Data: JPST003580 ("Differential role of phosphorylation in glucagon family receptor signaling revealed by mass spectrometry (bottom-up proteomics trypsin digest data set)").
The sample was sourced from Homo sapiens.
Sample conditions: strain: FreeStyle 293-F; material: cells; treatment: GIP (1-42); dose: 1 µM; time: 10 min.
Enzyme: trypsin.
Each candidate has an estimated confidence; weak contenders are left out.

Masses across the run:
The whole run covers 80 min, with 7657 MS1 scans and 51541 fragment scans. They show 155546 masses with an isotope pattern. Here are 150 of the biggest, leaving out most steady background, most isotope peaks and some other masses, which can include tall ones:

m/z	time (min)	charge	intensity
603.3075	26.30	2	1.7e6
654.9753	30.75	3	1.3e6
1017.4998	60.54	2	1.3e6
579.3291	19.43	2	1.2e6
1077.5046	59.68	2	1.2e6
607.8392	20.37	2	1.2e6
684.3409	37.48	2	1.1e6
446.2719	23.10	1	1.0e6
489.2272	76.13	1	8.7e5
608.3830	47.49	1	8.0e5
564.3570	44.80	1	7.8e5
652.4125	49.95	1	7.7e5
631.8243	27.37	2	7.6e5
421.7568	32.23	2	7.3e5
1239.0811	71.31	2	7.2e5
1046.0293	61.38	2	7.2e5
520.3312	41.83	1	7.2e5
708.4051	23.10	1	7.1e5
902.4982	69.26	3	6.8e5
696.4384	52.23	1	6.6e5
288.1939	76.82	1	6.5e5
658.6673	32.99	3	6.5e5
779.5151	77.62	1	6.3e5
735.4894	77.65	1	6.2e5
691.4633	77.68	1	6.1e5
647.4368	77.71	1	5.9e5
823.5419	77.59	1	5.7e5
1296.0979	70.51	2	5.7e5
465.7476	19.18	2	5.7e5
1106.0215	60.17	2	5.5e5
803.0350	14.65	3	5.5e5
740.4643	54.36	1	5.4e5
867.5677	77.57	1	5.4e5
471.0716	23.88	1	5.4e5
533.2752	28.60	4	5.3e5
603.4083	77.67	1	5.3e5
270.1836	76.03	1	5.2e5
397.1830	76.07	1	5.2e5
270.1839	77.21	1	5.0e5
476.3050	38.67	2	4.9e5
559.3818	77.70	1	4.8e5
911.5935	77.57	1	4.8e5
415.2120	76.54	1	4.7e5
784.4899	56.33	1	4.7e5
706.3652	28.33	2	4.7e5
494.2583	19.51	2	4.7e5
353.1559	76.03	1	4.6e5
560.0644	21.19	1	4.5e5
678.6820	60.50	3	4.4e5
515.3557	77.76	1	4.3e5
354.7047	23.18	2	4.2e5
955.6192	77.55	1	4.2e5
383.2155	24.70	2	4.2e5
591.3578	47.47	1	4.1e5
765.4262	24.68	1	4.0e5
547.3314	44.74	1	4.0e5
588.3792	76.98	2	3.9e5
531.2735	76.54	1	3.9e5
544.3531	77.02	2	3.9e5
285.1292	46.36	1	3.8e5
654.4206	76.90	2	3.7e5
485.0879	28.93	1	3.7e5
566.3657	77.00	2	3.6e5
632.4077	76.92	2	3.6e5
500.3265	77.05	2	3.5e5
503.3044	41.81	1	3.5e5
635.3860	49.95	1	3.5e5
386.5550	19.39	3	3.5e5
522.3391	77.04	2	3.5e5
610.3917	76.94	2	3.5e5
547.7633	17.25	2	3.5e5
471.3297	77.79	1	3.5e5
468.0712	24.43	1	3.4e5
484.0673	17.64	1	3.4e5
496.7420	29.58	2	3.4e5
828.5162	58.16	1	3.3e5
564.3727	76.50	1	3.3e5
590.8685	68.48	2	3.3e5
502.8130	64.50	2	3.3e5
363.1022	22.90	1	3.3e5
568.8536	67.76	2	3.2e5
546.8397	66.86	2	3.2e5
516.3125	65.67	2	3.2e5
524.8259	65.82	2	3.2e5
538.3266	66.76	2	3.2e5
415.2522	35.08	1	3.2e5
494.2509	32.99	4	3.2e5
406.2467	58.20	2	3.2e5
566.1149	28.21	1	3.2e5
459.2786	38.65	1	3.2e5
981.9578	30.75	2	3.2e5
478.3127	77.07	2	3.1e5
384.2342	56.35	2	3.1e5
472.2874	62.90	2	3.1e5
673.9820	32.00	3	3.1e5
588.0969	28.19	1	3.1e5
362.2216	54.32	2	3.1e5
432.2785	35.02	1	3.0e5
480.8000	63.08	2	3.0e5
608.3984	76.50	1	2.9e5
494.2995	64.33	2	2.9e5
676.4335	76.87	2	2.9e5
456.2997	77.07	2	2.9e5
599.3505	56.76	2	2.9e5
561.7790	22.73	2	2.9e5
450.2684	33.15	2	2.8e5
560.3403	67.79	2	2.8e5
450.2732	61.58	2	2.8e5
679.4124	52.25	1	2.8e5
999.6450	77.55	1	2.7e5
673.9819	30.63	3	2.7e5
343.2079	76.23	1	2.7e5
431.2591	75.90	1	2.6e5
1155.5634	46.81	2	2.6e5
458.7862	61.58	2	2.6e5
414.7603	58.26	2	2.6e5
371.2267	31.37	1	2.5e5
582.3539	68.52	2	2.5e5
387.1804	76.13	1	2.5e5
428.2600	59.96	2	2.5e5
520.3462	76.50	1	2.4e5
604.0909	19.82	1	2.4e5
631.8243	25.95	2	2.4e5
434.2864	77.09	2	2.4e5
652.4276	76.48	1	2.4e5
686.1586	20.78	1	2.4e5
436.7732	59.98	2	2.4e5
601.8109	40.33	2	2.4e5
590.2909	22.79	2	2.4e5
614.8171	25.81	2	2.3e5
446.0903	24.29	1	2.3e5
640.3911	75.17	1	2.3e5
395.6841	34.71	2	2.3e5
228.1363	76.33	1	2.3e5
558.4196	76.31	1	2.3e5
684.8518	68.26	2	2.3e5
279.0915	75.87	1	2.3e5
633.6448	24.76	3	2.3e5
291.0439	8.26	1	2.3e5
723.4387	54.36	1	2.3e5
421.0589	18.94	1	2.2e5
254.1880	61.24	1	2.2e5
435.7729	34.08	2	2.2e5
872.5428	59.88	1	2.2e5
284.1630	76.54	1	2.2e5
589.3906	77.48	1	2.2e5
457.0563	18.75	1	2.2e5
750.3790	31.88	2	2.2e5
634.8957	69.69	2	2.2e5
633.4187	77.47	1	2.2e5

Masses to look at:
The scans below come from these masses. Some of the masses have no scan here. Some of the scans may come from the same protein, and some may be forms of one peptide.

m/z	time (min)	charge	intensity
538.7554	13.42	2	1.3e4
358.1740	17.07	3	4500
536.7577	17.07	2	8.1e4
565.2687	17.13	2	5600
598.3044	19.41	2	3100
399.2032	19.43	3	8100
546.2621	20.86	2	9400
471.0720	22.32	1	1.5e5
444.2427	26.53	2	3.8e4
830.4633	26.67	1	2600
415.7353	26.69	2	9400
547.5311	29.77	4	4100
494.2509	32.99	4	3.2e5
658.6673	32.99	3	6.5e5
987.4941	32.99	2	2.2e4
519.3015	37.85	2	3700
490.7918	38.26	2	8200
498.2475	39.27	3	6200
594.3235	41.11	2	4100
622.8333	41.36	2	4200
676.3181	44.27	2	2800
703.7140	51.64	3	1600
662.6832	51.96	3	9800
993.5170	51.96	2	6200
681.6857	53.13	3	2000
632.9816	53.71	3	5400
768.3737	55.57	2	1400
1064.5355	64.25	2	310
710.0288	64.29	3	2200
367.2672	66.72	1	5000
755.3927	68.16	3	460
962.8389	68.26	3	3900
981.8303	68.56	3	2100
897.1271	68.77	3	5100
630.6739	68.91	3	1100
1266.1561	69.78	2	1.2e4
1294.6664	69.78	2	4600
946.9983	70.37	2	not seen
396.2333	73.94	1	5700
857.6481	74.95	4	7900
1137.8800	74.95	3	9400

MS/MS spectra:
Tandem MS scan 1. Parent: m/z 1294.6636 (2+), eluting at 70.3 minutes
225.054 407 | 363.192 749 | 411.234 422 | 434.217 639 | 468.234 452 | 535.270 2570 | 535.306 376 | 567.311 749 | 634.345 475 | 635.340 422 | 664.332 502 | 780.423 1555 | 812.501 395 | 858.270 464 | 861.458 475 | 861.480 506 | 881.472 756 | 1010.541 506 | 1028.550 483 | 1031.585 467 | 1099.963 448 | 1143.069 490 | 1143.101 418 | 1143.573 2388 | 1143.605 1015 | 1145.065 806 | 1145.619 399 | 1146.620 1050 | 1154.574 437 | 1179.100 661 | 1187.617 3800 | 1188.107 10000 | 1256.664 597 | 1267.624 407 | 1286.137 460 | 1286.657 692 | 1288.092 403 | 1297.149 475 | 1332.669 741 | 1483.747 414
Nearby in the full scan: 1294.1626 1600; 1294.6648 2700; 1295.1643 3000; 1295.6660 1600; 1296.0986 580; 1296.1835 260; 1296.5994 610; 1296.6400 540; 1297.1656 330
Rank 1: (cam)-GVPQIEVTFDIDANGILSVTATDR (confidence 35%)
Protein: Heat shock 70 kDa protein 6 (HSPA6, P17066), if the peptide is right
Fragment assignments:
mz,ion
567.311,int. PQIEV
664.332,b6-NH3
780.423,b7
881.472,b8
1010.541,b9-H2O
1028.550,b9
1143.573,b10
1146.620,y11
1179.100,y22-H2O^2
1188.107,y22^2
1256.664,b11
1286.137,precursor-NH3^2
1332.669,y13

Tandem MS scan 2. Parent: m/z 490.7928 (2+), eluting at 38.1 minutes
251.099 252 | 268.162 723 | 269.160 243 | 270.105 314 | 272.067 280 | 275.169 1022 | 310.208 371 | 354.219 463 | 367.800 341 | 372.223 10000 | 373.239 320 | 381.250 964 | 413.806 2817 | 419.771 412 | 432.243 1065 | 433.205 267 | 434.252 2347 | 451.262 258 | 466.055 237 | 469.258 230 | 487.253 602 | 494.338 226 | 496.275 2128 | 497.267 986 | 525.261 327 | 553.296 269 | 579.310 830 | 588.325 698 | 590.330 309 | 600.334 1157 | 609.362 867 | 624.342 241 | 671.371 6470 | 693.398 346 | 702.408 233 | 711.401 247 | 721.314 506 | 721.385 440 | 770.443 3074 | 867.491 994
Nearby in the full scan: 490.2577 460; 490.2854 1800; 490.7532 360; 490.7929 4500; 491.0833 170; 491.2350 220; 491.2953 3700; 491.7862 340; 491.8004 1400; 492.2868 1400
Rank 1: LPVALDPGAK (confidence 99%)
Protein: Dolichyl-diphosphooligosaccharide--protein glycosyltransferase subunit 1 (RPN1, P04843)
Fragment assignments:
mz,ion
275.169,y3
310.208,b3
372.223,y4
381.250,b4
434.252,y9^2
487.253,y5
494.338,b5
496.275,int. PVALD
600.334,y6
609.362,b6
671.371,y7
770.443,y8
867.491,y9

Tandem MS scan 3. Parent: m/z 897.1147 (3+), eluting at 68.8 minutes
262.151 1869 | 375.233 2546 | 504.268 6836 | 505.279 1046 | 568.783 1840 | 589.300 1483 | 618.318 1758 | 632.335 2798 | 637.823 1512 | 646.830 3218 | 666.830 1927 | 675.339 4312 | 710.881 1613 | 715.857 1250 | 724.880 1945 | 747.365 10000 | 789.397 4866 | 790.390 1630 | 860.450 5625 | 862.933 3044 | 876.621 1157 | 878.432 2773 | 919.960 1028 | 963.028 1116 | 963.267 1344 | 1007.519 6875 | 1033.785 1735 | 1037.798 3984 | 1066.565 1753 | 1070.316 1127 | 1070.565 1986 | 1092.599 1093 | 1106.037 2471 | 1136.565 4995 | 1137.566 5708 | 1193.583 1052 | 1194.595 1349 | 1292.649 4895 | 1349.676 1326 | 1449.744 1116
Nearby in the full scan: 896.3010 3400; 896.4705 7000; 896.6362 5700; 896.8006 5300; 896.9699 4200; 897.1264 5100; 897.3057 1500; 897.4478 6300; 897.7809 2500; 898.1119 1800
Rank 1: SLTLGYM(cam)AEAFGVGVEFIDQELSR (confidence 30%); alternatively (cam)-SLTLGYMAEAFGVGVEFIDQELSR (confidence 25%); alternatively SLTLGYMAE(cam)AFGVGVEFIDQELSR (confidence 10%)
These differ only in where the modification sits.
Protein: 26S proteasome non-ATPase regulatory subunit 6 (PSMD6, Q15008), if the peptide is right
Fragment assignments (top candidate):
mz,ion
262.151,y2
375.233,y3
568.783,y9^2
618.318,y10^2
632.335,y5
637.823,y11-H2O^2
646.830,y11^2
724.880,y13^2
747.365,y6
789.397,y14-H2O^2
860.450,y7
1007.519,y8
1136.565,y9
1137.566,y9+i
1194.595,y21^2
1292.649,y11

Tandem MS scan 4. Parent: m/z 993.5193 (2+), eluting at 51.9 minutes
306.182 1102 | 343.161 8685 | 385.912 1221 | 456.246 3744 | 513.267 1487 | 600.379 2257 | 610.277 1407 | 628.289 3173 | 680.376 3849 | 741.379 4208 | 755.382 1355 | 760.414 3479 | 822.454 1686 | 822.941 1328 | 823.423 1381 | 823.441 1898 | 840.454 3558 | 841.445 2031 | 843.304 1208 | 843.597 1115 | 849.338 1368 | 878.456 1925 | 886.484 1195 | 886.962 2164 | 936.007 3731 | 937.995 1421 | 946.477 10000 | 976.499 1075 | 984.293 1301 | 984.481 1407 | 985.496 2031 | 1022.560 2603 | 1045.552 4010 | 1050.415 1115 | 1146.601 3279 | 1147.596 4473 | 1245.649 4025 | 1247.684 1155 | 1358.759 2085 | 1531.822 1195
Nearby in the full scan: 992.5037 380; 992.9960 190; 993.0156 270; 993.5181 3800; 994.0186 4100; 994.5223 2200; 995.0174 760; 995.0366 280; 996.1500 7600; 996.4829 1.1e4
Rank 1: DVQIGDIVTVGEC(cam)RPLSK (confidence 99%)
Protein: Small ribosomal subunit protein uS17 (RPS11, P62280)
Fragment assignments:
mz,ion
343.161,b3
456.246,b4
513.267,b5
600.379,y5
610.277,b6-H2O
628.289,b6
741.379,b7
760.414,y6
822.454,y15^2
823.423,b8-NH3
840.454,b8
886.484,y16^2
936.007,y17^2
946.477,y8
1022.560,b10-H2O
1045.552,y9
1146.601,y10
1147.596,y10+i
1245.649,y11
1358.759,y12

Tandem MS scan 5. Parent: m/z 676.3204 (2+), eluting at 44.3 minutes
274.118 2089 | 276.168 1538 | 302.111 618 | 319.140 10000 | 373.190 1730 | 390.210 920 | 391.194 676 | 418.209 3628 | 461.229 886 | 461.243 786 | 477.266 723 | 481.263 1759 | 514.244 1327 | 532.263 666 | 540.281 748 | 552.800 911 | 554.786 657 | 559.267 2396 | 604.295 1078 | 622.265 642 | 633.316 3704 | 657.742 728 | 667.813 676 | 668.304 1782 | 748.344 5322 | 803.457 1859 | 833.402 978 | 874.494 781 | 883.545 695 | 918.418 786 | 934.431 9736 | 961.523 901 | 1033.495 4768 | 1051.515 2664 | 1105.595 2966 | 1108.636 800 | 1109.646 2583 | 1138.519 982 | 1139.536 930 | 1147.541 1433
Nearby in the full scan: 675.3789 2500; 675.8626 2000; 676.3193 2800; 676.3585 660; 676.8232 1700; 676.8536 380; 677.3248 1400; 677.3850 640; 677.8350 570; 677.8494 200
Rank 1: (cam)-FNVWDTAGQEK (confidence 85%)
Protein: GTP-binding nuclear protein Ran (RAN, P62826)
Fragment assignments:
mz,ion
302.111,b2-NH3
319.140,b2
390.210,a3
418.209,b3
461.229,y4
532.263,y5
604.295,b4
633.316,y6
667.813,precursor-NH3^2
748.344,y7
934.431,y8
1033.495,y9
1147.541,y10

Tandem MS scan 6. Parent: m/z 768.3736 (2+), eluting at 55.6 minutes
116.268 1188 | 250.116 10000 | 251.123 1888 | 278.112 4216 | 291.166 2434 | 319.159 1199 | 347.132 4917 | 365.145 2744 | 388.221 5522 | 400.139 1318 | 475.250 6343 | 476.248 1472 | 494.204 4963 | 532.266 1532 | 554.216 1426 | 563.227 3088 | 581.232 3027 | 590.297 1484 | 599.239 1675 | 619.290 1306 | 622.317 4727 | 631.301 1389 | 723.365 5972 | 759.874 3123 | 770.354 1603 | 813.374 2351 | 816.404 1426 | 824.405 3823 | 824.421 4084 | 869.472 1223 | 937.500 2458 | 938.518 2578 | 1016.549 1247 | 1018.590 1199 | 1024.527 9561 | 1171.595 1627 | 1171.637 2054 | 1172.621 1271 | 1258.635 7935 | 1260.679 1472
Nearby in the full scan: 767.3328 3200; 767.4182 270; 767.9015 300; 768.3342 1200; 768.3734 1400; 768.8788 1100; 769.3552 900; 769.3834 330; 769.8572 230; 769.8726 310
Rank 1: (cam)-GYSFSLTTFSPSGK (confidence 70%)
Protein: Proteasome subunit alpha type-2 (PSMA2, P25787), if the peptide is right
Fragment assignments:
mz,ion
250.116,a2
278.112,b2
291.166,y3
347.132,b3-H2O
365.145,b3
388.221,y4
475.250,y5
494.204,b4-H2O
581.232,b5-H2O
599.239,b5
622.317,y6
723.365,y7
813.374,b7
824.421,y8
937.500,y9
1024.527,y10
1171.595,y11
1258.635,y12

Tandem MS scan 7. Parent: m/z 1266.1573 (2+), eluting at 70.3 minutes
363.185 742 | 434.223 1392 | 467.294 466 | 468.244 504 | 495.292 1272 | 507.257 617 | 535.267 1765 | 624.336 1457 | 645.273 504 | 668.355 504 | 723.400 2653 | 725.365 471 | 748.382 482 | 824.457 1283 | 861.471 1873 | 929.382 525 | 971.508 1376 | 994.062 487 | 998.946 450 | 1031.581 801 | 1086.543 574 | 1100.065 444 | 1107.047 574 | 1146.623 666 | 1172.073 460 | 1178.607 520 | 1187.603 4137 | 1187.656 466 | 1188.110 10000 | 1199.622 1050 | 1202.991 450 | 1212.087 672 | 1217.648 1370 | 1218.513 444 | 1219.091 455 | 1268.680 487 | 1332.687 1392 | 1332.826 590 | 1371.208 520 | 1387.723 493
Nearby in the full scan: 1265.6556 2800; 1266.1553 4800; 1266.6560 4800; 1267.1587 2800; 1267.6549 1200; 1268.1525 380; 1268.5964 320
Rank 1: GVPQIEVTFDIDANGILNVTATDK at M+1 (confidence 90%)
Protein: Heat shock 70 kDa protein 1A (HSPA1A, P0DMV8) (or a close relative)
Fragment assignments:
mz,ion
363.185,y3
434.223,y4
467.294,a5
468.244,int. PQIE
495.292,b5
535.267,y5
624.336,b6
668.355,int. PQIEVT
723.400,b7
748.382,y7
824.457,b8
861.471,y8
971.508,b9
1031.581,y10
1086.543,b10
1178.607,y22-H2O^2
1187.603,y22^2
1188.110,y22^2+i
1199.622,b11

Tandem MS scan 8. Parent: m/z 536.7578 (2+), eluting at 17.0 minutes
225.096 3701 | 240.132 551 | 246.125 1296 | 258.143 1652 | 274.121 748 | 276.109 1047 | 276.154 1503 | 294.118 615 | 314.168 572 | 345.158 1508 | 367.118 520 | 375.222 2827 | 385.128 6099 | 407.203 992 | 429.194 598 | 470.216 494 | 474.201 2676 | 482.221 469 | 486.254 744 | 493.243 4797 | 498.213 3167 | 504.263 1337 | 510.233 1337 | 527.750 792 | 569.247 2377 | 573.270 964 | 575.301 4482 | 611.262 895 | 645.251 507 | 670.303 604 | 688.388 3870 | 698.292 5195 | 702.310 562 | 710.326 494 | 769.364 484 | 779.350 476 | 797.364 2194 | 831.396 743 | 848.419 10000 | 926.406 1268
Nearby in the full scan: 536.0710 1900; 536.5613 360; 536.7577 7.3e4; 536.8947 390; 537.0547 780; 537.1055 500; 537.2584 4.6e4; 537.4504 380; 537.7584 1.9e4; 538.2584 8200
Rank 1: SHC(cam)IAEVEK (confidence 99%)
Protein: Albumin (ALB, P02769, Bos taurus), a common contaminant
Fragment assignments:
mz,ion
225.096,b2
246.125,int. C(cam)I-CO
258.143,y2-H2O
274.121,int. C(cam)I
276.154,y2
314.168,int. IAE
345.158,int. C(cam)IA
367.118,b3-H2O
375.222,y3
385.128,b3
429.194,int. AEVE
470.216,a4
474.201,int. C(cam)IAE
482.221,int. HC(cam)IA
486.254,y4-H2O
493.243,y8^2
498.213,b4
504.263,y4
527.750,precursor-H2O^2
569.247,b5
575.301,y5
688.388,y6
698.292,b6
769.364,a7
779.350,b7-H2O
797.364,b7
831.396,y7-NH3
848.419,y7
926.406,b8

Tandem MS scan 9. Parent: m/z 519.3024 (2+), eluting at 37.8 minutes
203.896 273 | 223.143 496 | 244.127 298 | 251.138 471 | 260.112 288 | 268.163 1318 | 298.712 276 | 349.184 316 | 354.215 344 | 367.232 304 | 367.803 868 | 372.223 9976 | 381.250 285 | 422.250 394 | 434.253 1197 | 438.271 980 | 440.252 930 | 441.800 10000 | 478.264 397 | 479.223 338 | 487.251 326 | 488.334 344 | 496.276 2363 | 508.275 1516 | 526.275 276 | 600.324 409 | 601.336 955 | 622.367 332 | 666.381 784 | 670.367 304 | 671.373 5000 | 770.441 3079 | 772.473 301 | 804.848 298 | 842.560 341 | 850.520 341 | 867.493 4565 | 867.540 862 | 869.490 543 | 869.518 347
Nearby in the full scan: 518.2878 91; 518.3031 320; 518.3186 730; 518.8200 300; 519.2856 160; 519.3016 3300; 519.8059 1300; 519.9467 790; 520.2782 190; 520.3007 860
Relative to scan 2, the neutral mass is about 57.02 Da heavier. Recurring here: that scan's y4, y5, y7, y8, y9 and y9^2. Moved by the same mass: that scan's b3 to 367.232, b4 to 438.271, b6 to 666.381.
Rank 1: (cam)-LPVALDPGAK (confidence 80%)
Protein: Dolichyl-diphosphooligosaccharide--protein glycosyltransferase subunit 1 (RPN1, P04843), if the peptide is right
Fragment assignments:
mz,ion
244.127,y5^2
268.163,b2
354.215,y4-H2O
367.232,b3
372.223,y4
381.250,int. PVAL
434.253,y9^2
438.271,b4
487.251,y5
496.276,int. PVALD
666.381,b6
671.373,y7
770.441,y8
867.493,y9

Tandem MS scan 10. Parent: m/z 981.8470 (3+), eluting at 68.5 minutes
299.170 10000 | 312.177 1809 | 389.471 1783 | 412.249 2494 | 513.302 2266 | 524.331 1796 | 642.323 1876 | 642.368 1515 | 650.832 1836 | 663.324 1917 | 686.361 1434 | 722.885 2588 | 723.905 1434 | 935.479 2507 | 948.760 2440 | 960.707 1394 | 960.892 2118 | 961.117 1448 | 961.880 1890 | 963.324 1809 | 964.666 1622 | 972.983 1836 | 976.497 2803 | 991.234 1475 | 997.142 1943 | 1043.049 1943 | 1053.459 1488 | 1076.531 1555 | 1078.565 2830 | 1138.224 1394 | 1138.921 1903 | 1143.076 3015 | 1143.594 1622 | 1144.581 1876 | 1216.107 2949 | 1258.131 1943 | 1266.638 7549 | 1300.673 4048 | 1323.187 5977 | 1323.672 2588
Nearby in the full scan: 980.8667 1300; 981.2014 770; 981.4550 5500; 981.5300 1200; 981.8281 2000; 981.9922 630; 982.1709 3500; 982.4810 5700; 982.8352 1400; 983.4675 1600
Rank 1: (cam)-IQLTFEATLQQLEAPYNSDTVLVHR (confidence 35%)
Protein: Lysine-specific histone demethylase 1A (KDM1A, O60341), if the peptide is right
Fragment assignments:
mz,ion
299.170,b2
312.177,y2
412.249,b3
513.302,b4
524.331,y4
642.323,y11-NH3^2
642.368,b5-H2O
650.832,y11^2
686.361,y12^2
935.479,y16^2
1216.107,y21^2
1258.131,y22-NH3^2
1266.638,y22^2
1300.673,y11
1323.187,y23^2

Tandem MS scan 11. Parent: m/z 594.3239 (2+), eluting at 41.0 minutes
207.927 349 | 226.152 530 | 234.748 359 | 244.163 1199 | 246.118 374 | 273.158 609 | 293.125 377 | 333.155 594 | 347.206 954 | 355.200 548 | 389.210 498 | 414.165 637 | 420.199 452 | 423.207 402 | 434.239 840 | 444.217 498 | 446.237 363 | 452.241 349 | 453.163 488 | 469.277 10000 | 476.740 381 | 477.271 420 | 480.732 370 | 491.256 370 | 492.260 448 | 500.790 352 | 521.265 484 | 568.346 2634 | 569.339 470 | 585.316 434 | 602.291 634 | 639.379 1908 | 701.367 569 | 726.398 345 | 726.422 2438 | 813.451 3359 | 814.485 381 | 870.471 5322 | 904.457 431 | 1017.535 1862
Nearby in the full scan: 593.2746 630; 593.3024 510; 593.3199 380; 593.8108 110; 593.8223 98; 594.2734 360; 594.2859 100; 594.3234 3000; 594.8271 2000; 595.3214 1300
Rank 1: GIFGSSAVPQPK (confidence 99%)
Protein: Lysine-specific histone demethylase 1A (KDM1A, O60341)
Fragment assignments:
mz,ion
244.163,y2
355.200,y3-NH3
444.217,b5-H2O
452.241,y4-NH3
469.277,y4
568.346,y5
585.316,precursor-H2O^2
602.291,b7-H2O
639.379,y6
701.367,b8-H2O
726.422,y7
813.451,y8
870.471,y9
1017.535,y10

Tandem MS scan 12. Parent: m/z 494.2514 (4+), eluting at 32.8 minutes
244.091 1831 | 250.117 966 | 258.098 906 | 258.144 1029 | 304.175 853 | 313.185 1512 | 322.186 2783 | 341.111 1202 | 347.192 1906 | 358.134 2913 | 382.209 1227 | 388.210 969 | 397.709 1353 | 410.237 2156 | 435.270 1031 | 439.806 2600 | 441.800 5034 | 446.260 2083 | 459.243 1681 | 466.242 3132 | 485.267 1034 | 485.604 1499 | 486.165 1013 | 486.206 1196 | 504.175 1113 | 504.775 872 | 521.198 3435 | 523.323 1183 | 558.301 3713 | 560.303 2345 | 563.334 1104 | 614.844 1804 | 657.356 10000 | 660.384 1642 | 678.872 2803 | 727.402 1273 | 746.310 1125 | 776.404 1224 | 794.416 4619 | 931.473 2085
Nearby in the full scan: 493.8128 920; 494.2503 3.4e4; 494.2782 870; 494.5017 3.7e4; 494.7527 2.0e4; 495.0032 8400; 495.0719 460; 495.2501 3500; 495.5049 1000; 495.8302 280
Rank 1: DQNYPGAIAIHHPNVAEK (confidence 99%)
Protein: Protease 1 (P15636, Achromobacter lyticus), a common contaminant
Fragment assignments:
mz,ion
244.091,b2
258.144,y2-H2O
313.185,int. GAIA
322.186,int. AIH
341.111,b3-NH3
347.192,y3
358.134,b3
382.209,int. PNVA
388.210,int. IHH
397.709,y7^2
410.237,int. PGAIA
435.270,int. IAIH
446.260,y4
459.243,int. AIHH
466.242,y8^2
485.267,y14^3
485.604,y14^3+i
504.175,b4-NH3
521.198,b4
523.323,int. PGAIAI
558.301,y10^2
560.303,y5
614.844,y11^2
657.356,y6
678.872,y13^2
727.402,y14^2
746.310,b7
776.404,y7-H2O
794.416,y7
931.473,y8

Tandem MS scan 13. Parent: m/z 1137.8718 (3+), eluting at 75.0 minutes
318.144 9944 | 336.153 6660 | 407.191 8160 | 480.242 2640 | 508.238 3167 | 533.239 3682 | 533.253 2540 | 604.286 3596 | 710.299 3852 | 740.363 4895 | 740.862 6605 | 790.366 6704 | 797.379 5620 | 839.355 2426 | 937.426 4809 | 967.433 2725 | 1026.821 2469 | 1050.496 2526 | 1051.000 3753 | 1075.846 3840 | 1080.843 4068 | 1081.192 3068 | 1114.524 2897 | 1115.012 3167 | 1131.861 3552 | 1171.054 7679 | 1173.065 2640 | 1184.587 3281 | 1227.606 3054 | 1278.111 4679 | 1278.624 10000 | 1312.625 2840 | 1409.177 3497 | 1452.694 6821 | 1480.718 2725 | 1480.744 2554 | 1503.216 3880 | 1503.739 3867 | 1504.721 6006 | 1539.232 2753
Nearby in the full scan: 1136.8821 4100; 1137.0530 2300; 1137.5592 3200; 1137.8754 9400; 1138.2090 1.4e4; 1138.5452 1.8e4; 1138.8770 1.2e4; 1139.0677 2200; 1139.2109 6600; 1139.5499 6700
Rank 1: ATYATSDFTLLELNNAANPAFNLFWAGWDR plus a sodium ion in place of a proton (+21.982 Da), site not determined (confidence 90%)
Protein: Protease 1 (P15636, Achromobacter lyticus), a common contaminant
Fragment assignments:
mz,ion
318.144,b3-H2O
336.153,b3
407.191,b4
480.242,a5
508.238,b5
533.253,y4
604.286,y5
710.299,b7
740.363,y12^2
740.862,y12^2+i
790.366,y6
797.379,y13^2
839.355,b8-H2O
937.426,y7
1050.496,y8
1114.524,y19^2
1131.861,precursor-H2O^3
1171.054,y20^2
1184.587,b11
1227.606,y21^2
1278.111,y22^2
1278.624,y22^2+i
1409.177,y24^2
1452.694,y25^2
1503.216,y26^2

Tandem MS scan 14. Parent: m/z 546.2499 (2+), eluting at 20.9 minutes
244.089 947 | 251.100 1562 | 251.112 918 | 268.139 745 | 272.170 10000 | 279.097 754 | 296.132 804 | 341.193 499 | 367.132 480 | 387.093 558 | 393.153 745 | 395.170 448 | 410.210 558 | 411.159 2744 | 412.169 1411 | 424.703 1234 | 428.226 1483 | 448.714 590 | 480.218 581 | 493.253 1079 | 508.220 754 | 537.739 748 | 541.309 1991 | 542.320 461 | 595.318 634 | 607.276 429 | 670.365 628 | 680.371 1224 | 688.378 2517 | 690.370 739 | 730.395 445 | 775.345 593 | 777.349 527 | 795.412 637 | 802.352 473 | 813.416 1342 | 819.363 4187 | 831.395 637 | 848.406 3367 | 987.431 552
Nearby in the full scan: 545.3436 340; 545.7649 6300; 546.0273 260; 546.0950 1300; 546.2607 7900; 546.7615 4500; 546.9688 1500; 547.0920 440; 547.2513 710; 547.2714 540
Rank 1: NEC(cam)FLSH(cam)K (confidence 75%)
Protein: Albumin (ALB, P02769, Bos taurus), a common contaminant, if the peptide is right
Fragment assignments:
mz,ion
244.089,b2
341.193,y2
387.093,b3-NH3
410.210,y3-H2O
424.703,y6^2
428.226,y3
480.218,y7-H2O^2
508.220,int. C(cam)FLS
537.739,precursor-NH3^2
541.309,y4
670.365,y5-H2O
688.378,y5
848.406,y6

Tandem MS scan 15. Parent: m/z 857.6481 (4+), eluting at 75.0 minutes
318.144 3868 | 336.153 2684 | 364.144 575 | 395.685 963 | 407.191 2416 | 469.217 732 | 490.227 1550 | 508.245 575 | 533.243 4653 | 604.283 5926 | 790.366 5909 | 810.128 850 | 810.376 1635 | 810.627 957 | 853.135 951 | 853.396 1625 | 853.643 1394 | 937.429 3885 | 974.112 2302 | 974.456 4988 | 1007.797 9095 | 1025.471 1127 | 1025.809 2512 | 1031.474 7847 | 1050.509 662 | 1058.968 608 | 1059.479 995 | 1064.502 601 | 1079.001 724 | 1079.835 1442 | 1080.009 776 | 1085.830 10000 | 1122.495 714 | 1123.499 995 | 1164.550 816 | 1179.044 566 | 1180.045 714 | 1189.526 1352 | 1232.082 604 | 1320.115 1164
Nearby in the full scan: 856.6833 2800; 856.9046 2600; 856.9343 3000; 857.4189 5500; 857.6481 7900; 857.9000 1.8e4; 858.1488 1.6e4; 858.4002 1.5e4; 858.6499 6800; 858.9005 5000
Rank 1: ATYATSDFTLLELNNAANPAFNLFWAGWDR with a calcium ion in place of two protons (+37.947 Da); the site is not settled (confidence 40%)
Protein: Protease 1 (P15636, Achromobacter lyticus), a common contaminant, if the peptide is right
Fragment assignments:
mz,ion
318.144,b3-H2O
336.153,b3
395.685,y6^2
407.191,b4
469.217,y7^2
490.227,b5-H2O
508.245,b5
533.243,y4
604.283,y5
790.366,y6
853.135,precursor-H2O^4
853.396,precursor-NH3^4
853.643,precursor-NH3^4+i
937.429,y7
1050.509,y8
1122.495,y19^2
1164.550,y9
1179.044,y20^2

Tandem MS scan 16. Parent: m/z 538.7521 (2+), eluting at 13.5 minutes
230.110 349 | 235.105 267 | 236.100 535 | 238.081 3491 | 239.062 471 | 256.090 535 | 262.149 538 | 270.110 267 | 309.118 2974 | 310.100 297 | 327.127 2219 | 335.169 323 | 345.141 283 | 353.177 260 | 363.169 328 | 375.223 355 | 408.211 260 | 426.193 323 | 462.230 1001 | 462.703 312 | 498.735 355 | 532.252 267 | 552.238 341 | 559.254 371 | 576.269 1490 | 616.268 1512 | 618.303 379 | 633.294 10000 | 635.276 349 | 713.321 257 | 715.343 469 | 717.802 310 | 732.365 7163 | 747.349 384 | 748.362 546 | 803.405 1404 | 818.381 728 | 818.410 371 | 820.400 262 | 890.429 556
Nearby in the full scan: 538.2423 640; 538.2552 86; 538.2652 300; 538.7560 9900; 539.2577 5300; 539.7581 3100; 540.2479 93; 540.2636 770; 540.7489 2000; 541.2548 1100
Rank 1: (cam)-ESARQDEGK (confidence 80%); alternatively E(cam)SARQDEGK (confidence 5%)
These differ only in where the modification sits.
Protein: Neuromodulin (GAP43, P17677)
Fragment assignments (top candidate):
mz,ion
256.090,b2-H2O
327.127,b3-H2O
345.141,b3
576.269,y5
715.343,y6-NH3
732.365,y6
803.405,y7
890.429,y8

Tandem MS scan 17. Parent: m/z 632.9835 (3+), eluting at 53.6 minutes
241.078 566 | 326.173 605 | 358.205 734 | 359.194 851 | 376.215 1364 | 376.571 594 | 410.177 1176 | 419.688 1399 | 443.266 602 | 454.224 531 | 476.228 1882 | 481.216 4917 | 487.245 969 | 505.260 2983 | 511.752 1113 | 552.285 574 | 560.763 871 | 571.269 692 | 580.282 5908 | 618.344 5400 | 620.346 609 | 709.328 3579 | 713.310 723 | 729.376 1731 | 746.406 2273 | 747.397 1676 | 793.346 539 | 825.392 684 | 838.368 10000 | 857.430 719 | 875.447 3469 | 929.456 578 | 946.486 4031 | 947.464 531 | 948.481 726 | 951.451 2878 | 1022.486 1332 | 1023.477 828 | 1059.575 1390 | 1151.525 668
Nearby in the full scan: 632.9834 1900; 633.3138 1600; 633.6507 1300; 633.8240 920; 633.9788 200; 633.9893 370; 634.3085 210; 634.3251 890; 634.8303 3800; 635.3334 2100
Rank 1: (cam)-HSQAVEELAEQLEQTK (confidence 35%); alternatively H(cam)SQAVEELAEQLEQTK (confidence 30%)
These differ only in where the modification sits.
Protein: Myosin-9 (MYH9, P35579), if the peptide is right
Fragment assignments (top candidate):
mz,ion
358.205,y3-H2O
359.194,y3-NH3
376.215,y3
410.177,b3
419.688,b7^2
476.228,b8^2
481.216,b4
487.245,y4-H2O
505.260,y4
511.752,b9^2
552.285,a5
580.282,b5
618.344,y5
709.328,b6
729.376,y6-NH3
746.406,y6
825.392,b14^2
838.368,b7
857.430,y7-H2O
875.447,y7
929.456,y8-NH3
946.486,y8
951.451,b8
1022.486,b9
1059.575,y9
1151.525,b10

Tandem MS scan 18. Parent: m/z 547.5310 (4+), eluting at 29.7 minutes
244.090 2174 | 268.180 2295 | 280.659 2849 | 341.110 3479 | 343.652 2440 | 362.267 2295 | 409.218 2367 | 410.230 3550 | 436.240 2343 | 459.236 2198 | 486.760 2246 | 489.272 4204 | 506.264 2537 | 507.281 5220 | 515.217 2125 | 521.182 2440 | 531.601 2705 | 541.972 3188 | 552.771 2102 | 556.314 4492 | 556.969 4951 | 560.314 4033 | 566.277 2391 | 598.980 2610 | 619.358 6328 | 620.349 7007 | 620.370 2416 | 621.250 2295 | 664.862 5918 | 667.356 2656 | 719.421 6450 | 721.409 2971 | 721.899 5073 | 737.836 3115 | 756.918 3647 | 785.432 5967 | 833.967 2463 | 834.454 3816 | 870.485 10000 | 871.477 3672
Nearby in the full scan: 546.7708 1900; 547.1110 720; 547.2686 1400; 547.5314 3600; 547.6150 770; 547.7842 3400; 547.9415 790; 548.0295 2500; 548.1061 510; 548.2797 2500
Against scan 12, the neutral mass is about 213.12 Da heavier. Shared peaks include that scan's b2. Moved by the same mass, divided by the ion's charge: scan 12's y3 to 560.314 (y4 here), y6 to 870.485 (y7 here), y10^2 to 664.862 (y11^2 here), y11^2 to 721.409 (y12^2 here), y13^2 to 785.432 (y14^2 here).
Rank 1: DQNYPGAIAIHHPNVAE(cam)KR (confidence 50%); alternatively DQNYPGAIAIHHPNVAEK(cam)R (confidence 20%)
These differ only in where the modification sits.
Protein: Protease 1 (P15636, Achromobacter lyticus), a common contaminant, if the peptide is right
Fragment assignments (top candidate):
mz,ion
244.090,b2
280.659,y4^2
341.110,b3-NH3
486.760,y17^4
489.272,y3
556.314,y15^3
560.314,y4
620.349,y10-H2O^2
664.862,y11^2
721.409,y12^2
756.918,y13^2
785.432,y14^2
833.967,y15^2
870.485,y7

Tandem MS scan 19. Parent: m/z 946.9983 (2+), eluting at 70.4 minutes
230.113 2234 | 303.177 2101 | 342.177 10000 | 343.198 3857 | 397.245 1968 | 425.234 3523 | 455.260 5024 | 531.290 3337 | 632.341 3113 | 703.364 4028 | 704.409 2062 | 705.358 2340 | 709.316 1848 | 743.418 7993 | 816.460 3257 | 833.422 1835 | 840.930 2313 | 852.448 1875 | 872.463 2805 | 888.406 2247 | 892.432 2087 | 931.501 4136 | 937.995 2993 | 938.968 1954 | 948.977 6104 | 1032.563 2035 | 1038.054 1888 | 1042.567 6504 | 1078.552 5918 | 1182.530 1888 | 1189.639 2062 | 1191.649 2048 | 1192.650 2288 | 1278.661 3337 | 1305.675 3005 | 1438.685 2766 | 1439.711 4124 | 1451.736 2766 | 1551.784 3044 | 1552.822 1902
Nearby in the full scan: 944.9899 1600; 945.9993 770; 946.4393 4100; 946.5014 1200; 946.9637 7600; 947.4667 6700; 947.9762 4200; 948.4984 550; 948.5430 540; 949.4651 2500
Rank 1: QTIVFDFGLEPVLMQR (confidence 99%)
Protein: Probable helicase with zinc finger domain (HELZ, P42694)
Fragment assignments:
mz,ion
230.113,b2
303.177,y2
343.198,b3
425.234,b4-NH3
743.418,y6
833.422,b7-H2O
872.463,y7
937.995,precursor-H2O^2
1042.567,y9
1189.639,y10
1451.736,y12
Likely co-fragmented peptide: NVQIC(cam)SIFDIATELNR/2 at m/z 946.98, with b3 342.177, b4 455.260, y4 531.290, y7 816.460, y9 1078.552, y11 1278.661, y13 1551.784

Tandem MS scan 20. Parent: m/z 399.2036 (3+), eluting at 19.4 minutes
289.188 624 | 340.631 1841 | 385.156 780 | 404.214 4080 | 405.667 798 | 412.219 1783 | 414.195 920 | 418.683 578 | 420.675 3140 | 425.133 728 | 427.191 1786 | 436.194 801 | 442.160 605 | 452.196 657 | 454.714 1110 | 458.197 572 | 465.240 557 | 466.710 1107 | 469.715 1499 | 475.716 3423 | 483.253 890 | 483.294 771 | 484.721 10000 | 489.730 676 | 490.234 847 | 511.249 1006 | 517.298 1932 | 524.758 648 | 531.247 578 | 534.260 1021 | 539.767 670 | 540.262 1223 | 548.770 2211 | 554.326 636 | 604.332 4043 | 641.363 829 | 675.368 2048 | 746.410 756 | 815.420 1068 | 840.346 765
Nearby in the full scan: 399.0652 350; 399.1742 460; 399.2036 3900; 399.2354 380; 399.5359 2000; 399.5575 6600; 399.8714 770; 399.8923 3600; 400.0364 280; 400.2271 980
Rank 1: VKPSAASIDAAK plus a calcium ion in place of two protons (+37.947 Da), site not determined (confidence 90%)
Protein: Streptavidin (P22629, Streptomyces avidinii), a common contaminant
Fragment assignments:
mz,ion
289.188,y3
414.195,int. PSAAS
425.133,y4-NH3
427.191,y9-H2O^2
436.194,y9^2
442.160,y4
475.716,y10-H2O^2
483.294,b5
484.721,y10^2
489.730,b10^2
539.767,y11-H2O^2
540.262,y11-NH3^2
548.770,y11^2
554.326,b6
641.363,b7

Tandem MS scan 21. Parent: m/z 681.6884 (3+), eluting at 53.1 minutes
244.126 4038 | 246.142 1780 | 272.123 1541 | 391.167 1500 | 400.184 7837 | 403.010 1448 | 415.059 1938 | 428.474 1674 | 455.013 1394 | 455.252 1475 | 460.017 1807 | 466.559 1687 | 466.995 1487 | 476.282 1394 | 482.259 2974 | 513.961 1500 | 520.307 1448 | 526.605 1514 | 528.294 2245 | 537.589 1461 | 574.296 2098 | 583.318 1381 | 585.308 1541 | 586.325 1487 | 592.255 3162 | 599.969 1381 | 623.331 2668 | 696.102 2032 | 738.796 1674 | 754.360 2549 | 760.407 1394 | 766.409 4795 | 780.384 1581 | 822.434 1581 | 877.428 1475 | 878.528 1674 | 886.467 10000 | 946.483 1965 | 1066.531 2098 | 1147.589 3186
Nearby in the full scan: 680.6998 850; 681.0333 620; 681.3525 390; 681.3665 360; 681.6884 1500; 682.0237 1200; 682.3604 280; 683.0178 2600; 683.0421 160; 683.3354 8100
Rank 1: (cam)-DVQIGDIVTVGEC(cam)RPLSK (confidence 35%)
Protein: Small ribosomal subunit protein uS17 (RPS11, P62280), if the peptide is right
Fragment assignments:
mz,ion
244.126,a2
272.123,b2
400.184,b3
623.331,y11^2
760.407,y6
780.384,b7-H2O
822.434,y15^2
886.467,y16^2
946.483,y8

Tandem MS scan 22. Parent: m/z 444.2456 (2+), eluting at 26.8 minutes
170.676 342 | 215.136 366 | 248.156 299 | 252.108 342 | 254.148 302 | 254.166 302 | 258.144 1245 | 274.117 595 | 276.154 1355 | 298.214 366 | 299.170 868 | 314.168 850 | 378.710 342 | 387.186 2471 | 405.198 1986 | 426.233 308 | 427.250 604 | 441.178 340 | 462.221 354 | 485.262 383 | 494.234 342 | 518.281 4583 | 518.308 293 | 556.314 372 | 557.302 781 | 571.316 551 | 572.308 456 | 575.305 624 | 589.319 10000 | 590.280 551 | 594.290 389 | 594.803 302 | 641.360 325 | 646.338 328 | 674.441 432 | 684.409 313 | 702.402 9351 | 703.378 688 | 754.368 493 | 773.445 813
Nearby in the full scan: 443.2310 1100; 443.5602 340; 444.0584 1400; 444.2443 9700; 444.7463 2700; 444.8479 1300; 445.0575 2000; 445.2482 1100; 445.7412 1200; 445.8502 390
Rank 1: unknown

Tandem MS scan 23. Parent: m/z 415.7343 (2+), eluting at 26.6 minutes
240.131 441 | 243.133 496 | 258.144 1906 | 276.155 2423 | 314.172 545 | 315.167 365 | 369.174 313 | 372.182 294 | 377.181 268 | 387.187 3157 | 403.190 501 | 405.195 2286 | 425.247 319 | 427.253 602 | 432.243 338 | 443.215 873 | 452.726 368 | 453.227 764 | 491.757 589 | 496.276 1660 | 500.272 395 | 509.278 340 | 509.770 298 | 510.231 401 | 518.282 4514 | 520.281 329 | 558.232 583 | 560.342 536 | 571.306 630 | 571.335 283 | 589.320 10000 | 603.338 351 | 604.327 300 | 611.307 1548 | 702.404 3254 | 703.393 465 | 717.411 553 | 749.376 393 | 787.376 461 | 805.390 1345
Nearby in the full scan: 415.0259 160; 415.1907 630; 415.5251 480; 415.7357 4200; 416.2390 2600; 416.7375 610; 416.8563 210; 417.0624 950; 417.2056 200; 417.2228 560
Rank 1: GALALEEK (confidence 99%)
Protein: Myosin-9 (MYH9, P35579)
Fragment assignments:
mz,ion
243.133,int. LE
258.144,y2-H2O
276.155,y2
314.172,int. ALE
387.187,y3-H2O
405.195,y3
427.253,int. LALE
443.215,int. ALEE
500.272,y4-H2O
518.282,y4
571.306,y5-H2O
589.320,y5
702.404,y6

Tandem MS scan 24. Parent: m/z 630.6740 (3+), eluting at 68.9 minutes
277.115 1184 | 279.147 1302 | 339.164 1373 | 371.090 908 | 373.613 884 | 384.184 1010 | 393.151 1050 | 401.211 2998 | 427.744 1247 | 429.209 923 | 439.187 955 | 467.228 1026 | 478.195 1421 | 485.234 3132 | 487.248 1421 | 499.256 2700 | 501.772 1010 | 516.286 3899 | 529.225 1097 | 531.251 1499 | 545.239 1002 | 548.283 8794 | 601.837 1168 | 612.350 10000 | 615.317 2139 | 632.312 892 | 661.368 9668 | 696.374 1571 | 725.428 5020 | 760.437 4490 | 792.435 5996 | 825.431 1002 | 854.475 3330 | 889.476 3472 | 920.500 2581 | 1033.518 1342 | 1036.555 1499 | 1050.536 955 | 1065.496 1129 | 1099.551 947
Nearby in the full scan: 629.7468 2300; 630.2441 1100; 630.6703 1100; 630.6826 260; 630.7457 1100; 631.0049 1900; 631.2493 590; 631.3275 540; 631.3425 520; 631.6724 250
Rank 1: (cam)-RGDLIIEFEVIFPER (confidence 55%); alternatively RGD(cam)LIIEFEVIFPER (confidence 5%)
These differ only in where the modification sits.
Protein: DnaJ homolog subfamily B member 1 (DNAJB1, P25685), if the peptide is right
Fragment assignments (top candidate):
mz,ion
384.184,y3-NH3
401.211,y3
427.744,b7^2
499.256,b4
531.251,y4-NH3
548.283,y4
612.350,b5
661.368,y5
696.374,y11^2
725.428,b6
760.437,y6
854.475,b7
889.476,y7
1036.555,y8

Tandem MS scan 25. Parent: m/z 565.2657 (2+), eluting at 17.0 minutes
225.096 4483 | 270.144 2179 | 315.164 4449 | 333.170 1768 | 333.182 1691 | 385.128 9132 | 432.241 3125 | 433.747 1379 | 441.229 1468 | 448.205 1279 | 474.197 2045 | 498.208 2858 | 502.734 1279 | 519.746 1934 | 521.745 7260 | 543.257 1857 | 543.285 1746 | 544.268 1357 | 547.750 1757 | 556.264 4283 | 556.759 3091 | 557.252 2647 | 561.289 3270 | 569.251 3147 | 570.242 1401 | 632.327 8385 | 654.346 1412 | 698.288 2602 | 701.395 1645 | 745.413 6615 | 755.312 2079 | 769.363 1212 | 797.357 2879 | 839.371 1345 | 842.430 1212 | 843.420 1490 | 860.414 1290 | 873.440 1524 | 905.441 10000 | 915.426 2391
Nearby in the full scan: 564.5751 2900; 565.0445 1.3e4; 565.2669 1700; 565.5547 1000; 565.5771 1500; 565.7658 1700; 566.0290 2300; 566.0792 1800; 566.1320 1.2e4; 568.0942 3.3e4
Relative to scan 8, this peptide measures about 57.02 Da heavier. The peaks in common include that scan's b2, b3, b4, b5, b6 and b7. Shifted by that mass: scan 8's y3 to 432.241, y4 to 561.289, y5 to 632.327, y6 to 745.413, y7 to 905.441.
Rank 1: SHC(cam)IAEVE(cam)K (confidence 70%)
Protein: Albumin (ALB, P02769, Bos taurus), a common contaminant, if the peptide is right
Fragment assignments:
mz,ion
225.096,b2
315.164,y2-H2O
333.182,y2
385.128,b3
432.241,y3
474.197,int. C(cam)IAE
498.208,b4
521.745,y8^2
543.285,y4-H2O
544.268,y4-NH3
556.264,precursor-H2O^2
556.759,precursor-NH3^2
561.289,y4
569.251,b5
632.327,y5
698.288,b6
745.413,y6
769.363,a7
797.357,b7
905.441,y7

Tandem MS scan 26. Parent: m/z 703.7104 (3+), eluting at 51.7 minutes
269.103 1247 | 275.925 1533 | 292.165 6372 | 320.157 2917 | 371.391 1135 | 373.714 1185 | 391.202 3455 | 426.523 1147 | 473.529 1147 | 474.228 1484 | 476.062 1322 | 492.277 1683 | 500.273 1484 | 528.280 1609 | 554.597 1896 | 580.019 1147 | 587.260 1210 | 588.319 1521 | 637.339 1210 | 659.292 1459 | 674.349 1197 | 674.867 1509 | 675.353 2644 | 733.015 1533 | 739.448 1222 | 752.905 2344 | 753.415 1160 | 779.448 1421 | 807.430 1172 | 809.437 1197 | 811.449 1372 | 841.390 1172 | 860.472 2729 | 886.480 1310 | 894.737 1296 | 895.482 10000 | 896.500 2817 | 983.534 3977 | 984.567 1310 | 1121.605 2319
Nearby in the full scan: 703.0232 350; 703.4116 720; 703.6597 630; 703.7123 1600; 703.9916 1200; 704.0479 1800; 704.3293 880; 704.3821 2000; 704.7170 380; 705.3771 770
Rank 1: (cam)-YVATLGVEVHPLVFHTNR (confidence 70%)
Protein: GTP-binding nuclear protein Ran (RAN, P62826), if the peptide is right
Fragment assignments:
mz,ion
292.165,a2
320.157,b2
391.202,b3
474.228,b4-H2O
492.277,y8^2
674.349,y5
674.867,y11^2
752.905,y13^2
809.437,y14^2
860.472,b15^2
886.480,y7
895.482,y16^2
983.534,y8

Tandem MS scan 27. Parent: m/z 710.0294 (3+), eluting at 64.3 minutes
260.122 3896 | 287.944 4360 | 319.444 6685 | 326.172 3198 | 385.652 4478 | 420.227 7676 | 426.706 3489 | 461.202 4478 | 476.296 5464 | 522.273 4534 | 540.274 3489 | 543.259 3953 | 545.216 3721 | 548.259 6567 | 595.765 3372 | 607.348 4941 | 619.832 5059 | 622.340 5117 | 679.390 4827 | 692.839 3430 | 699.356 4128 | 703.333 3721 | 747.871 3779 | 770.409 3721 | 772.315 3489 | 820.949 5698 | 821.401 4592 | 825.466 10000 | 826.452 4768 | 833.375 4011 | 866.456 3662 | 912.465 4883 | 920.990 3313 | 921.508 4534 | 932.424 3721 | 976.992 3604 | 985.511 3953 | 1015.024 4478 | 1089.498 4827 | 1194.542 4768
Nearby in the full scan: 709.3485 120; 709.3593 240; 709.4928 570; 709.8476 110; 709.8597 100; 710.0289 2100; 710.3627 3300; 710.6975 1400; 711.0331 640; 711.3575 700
Rank 1: TGEAETITSHYLFALGVYR (confidence 90%)
Protein: ER lumen protein-retaining receptor 1 (KDELR1, P24390)
Fragment assignments:
mz,ion
260.122,a3
420.227,y3-NH3
595.765,b11^2
607.348,y5
619.832,y10^2
770.409,y13^2
820.949,y14^2
825.466,y7
912.465,y16-NH3^2
920.990,y16^2
921.508,y8-NH3
976.992,y17-NH3^2
985.511,y17^2

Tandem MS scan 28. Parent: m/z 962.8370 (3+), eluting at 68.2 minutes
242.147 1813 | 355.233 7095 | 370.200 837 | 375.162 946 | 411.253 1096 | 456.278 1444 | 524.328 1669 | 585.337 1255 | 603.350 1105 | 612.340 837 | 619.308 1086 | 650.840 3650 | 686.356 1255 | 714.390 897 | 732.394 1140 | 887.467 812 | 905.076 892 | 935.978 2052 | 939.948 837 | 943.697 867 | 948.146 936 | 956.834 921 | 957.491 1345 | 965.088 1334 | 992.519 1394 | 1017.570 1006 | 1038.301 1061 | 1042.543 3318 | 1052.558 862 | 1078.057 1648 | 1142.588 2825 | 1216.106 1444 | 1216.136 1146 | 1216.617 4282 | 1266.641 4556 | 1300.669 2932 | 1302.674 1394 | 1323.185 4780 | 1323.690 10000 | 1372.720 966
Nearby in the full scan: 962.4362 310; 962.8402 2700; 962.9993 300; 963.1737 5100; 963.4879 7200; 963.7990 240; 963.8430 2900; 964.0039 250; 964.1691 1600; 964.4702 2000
Rank 1: IQLTFEATLQQLEAPYNSDTVLVHR (confidence 90%)
Protein: Lysine-specific histone demethylase 1A (KDM1A, O60341)
Fragment assignments:
mz,ion
242.147,b2
355.233,b3
411.253,y3
456.278,b4
524.328,y4
585.337,b5-H2O
603.350,b5
650.840,y11^2
686.356,y12^2
714.390,b6-H2O
732.394,b6
887.467,b8-NH3
956.834,precursor-H2O^3
1017.570,b9
1042.543,y18^2
1078.057,y19^2
1142.588,y20^2
1216.106,y21^2
1266.641,y22^2
1300.669,y11
1323.185,y23^2
1323.690,y23^2+i

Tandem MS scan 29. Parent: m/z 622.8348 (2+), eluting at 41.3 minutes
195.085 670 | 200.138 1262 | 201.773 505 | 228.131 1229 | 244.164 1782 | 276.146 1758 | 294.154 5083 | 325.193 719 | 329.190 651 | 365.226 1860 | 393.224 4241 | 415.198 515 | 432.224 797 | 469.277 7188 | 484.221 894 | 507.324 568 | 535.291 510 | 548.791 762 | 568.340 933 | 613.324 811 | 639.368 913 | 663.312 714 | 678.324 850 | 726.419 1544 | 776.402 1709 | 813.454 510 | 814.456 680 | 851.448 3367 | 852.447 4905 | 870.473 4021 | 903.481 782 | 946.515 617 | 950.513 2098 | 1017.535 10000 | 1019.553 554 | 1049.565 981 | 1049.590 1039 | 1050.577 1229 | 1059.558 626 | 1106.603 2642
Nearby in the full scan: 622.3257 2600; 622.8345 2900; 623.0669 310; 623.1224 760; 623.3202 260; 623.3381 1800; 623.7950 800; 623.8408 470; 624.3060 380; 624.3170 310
Relative to scan 11, this peptide measures about 57.02 Da heavier. Recurring here: that scan's y2, y4, y5, y7, y8, y9 and y10.
Rank 1: (cam)-GIFGSSAVPQPK (confidence 60%)
Protein: Lysine-specific histone demethylase 1A (KDM1A, O60341), if the peptide is right
Fragment assignments:
mz,ion
200.138,a2
228.131,b2
244.164,y2
432.224,b4
469.277,y4
568.340,y5
726.419,y7
776.402,b8
813.454,y8
852.447,y9-H2O
870.473,y9
1017.535,y10

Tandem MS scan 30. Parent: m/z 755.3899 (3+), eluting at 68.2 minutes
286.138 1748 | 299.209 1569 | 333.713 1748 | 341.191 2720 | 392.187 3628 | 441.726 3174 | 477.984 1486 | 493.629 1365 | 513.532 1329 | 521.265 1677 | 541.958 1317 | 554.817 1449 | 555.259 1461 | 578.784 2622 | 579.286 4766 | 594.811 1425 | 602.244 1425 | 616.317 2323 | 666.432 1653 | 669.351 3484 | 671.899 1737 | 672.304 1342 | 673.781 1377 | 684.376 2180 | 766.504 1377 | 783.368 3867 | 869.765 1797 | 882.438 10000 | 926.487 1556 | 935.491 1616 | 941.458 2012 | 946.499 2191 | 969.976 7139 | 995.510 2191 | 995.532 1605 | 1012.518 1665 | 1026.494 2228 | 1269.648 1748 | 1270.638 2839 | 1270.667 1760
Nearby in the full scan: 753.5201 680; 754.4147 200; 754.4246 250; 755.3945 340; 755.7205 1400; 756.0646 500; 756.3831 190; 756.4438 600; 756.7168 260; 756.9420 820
Rank 1: (cam)-TRLQQELDDLLVDLDHQR (confidence 25%)
Protein: Myosin-9 (MYH9, P35579), if the peptide is right
Fragment assignments:
mz,ion
392.187,y6^2
441.726,y7^2
521.265,b8^2
554.817,y9^2
555.259,y4
578.784,b9^2
684.376,b5
783.368,y6
882.438,y7
995.532,y8
1269.648,b10

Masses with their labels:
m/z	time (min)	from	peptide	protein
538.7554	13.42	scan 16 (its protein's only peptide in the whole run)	(cam)-ESARQDEGK (site uncertain)	GAP43 (rests on one peptide)
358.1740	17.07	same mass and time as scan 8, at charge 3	SHC(cam)IAEVEK	ALB of Bos taurus, a contaminant
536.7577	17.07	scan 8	SHC(cam)IAEVEK	ALB of Bos taurus, a contaminant
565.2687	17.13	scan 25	SHC(cam)IAEVE(cam)K (uncertain)	ALB of Bos taurus, a contaminant, if the peptide is right
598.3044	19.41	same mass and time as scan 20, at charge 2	VKPSAASIDAAK with a calcium ion in place of two protons (+37.947 Da) (unlocalised)	Streptavidin (P22629) of Streptomyces avidinii, a contaminant
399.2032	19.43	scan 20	VKPSAASIDAAK plus a calcium ion in place of two protons (+37.947 Da), site not determined	Streptavidin (P22629) of Streptomyces avidinii, a contaminant
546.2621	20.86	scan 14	NEC(cam)FLSH(cam)K (uncertain)	ALB of Bos taurus, a contaminant, if the peptide is right
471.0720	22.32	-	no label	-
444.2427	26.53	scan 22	no label	-
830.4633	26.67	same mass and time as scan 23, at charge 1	GALALEEK	MYH9
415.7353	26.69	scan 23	GALALEEK	MYH9
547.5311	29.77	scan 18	DQNYPGAIAIHHPNVAE(cam)KR (uncertain)	Protease 1 (P15636) of Achromobacter lyticus, a contaminant, if the peptide is right
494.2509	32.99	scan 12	DQNYPGAIAIHHPNVAEK	Protease 1 (P15636) of Achromobacter lyticus, a contaminant
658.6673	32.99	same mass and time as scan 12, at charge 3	DQNYPGAIAIHHPNVAEK	Protease 1 (P15636) of Achromobacter lyticus, a contaminant
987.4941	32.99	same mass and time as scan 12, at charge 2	DQNYPGAIAIHHPNVAEK	Protease 1 (P15636) of Achromobacter lyticus, a contaminant
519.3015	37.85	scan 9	(cam)-LPVALDPGAK (uncertain)	RPN1, if the peptide is right
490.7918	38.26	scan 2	LPVALDPGAK	RPN1
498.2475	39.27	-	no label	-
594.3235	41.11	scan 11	GIFGSSAVPQPK	KDM1A
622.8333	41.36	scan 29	(cam)-GIFGSSAVPQPK (uncertain)	KDM1A, if the peptide is right
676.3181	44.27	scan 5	(cam)-FNVWDTAGQEK	RAN
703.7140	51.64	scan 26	(cam)-YVATLGVEVHPLVFHTNR (uncertain)	RAN, if the peptide is right
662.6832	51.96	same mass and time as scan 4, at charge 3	DVQIGDIVTVGEC(cam)RPLSK	RPS11
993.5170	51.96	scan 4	DVQIGDIVTVGEC(cam)RPLSK	RPS11
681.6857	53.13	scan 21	(cam)-DVQIGDIVTVGEC(cam)RPLSK (only a guess)	RPS11, if the peptide is right
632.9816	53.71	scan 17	(cam)-HSQAVEELAEQLEQTK (only a guess)	MYH9, if the peptide is right
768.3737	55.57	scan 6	(cam)-GYSFSLTTFSPSGK (uncertain)	PSMA2, if the peptide is right
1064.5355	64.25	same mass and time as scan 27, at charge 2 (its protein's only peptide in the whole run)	TGEAETITSHYLFALGVYR	KDELR1 (rests on one peptide)
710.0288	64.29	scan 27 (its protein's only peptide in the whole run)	TGEAETITSHYLFALGVYR	KDELR1 (rests on one peptide)
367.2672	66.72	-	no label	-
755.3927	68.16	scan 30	(cam)-TRLQQELDDLLVDLDHQR (only a guess)	MYH9, if the peptide is right
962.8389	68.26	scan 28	IQLTFEATLQQLEAPYNSDTVLVHR	KDM1A
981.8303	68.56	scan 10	(cam)-IQLTFEATLQQLEAPYNSDTVLVHR (only a guess)	KDM1A, if the peptide is right
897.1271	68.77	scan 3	SLTLGYM(cam)AEAFGVGVEFIDQELSR (only a guess)	PSMD6, if the peptide is right
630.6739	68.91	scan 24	(cam)-RGDLIIEFEVIFPER (uncertain)	DNAJB1, if the peptide is right
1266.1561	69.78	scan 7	GVPQIEVTFDIDANGILNVTATDK at M+1	HSPA1A (or a close relative)
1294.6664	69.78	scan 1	(cam)-GVPQIEVTFDIDANGILSVTATDR (only a guess)	HSPA6, if the peptide is right
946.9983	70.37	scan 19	QTIVFDFGLEPVLMQR	HELZ
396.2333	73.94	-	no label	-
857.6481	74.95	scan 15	ATYATSDFTLLELNNAANPAFNLFWAGWDR with a calcium ion in place of two protons (+37.947 Da) (unlocalised) (only a guess)	Protease 1 (P15636) of Achromobacter lyticus, a contaminant, if the peptide is right
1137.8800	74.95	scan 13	ATYATSDFTLLELNNAANPAFNLFWAGWDR + a sodium ion in place of a proton (+21.982 Da) (site open)	Protease 1 (P15636) of Achromobacter lyticus, a contaminant

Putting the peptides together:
- Scans 11 and 28: 2 peptides of Lysine-specific histone demethylase 1A (KDM1A, O60341). These scans cover residues 227-251 and 733-744 of its 852 residues. Scans 10 and 29 may belong here too.
- Scans 12 and 13: 2 peptides of Protease 1 (P15636, Achromobacter lyticus), a common contaminant. These scans cover residues 312-341 and 343-360 of its 653 residues. Scans 15 and 18 may belong here too.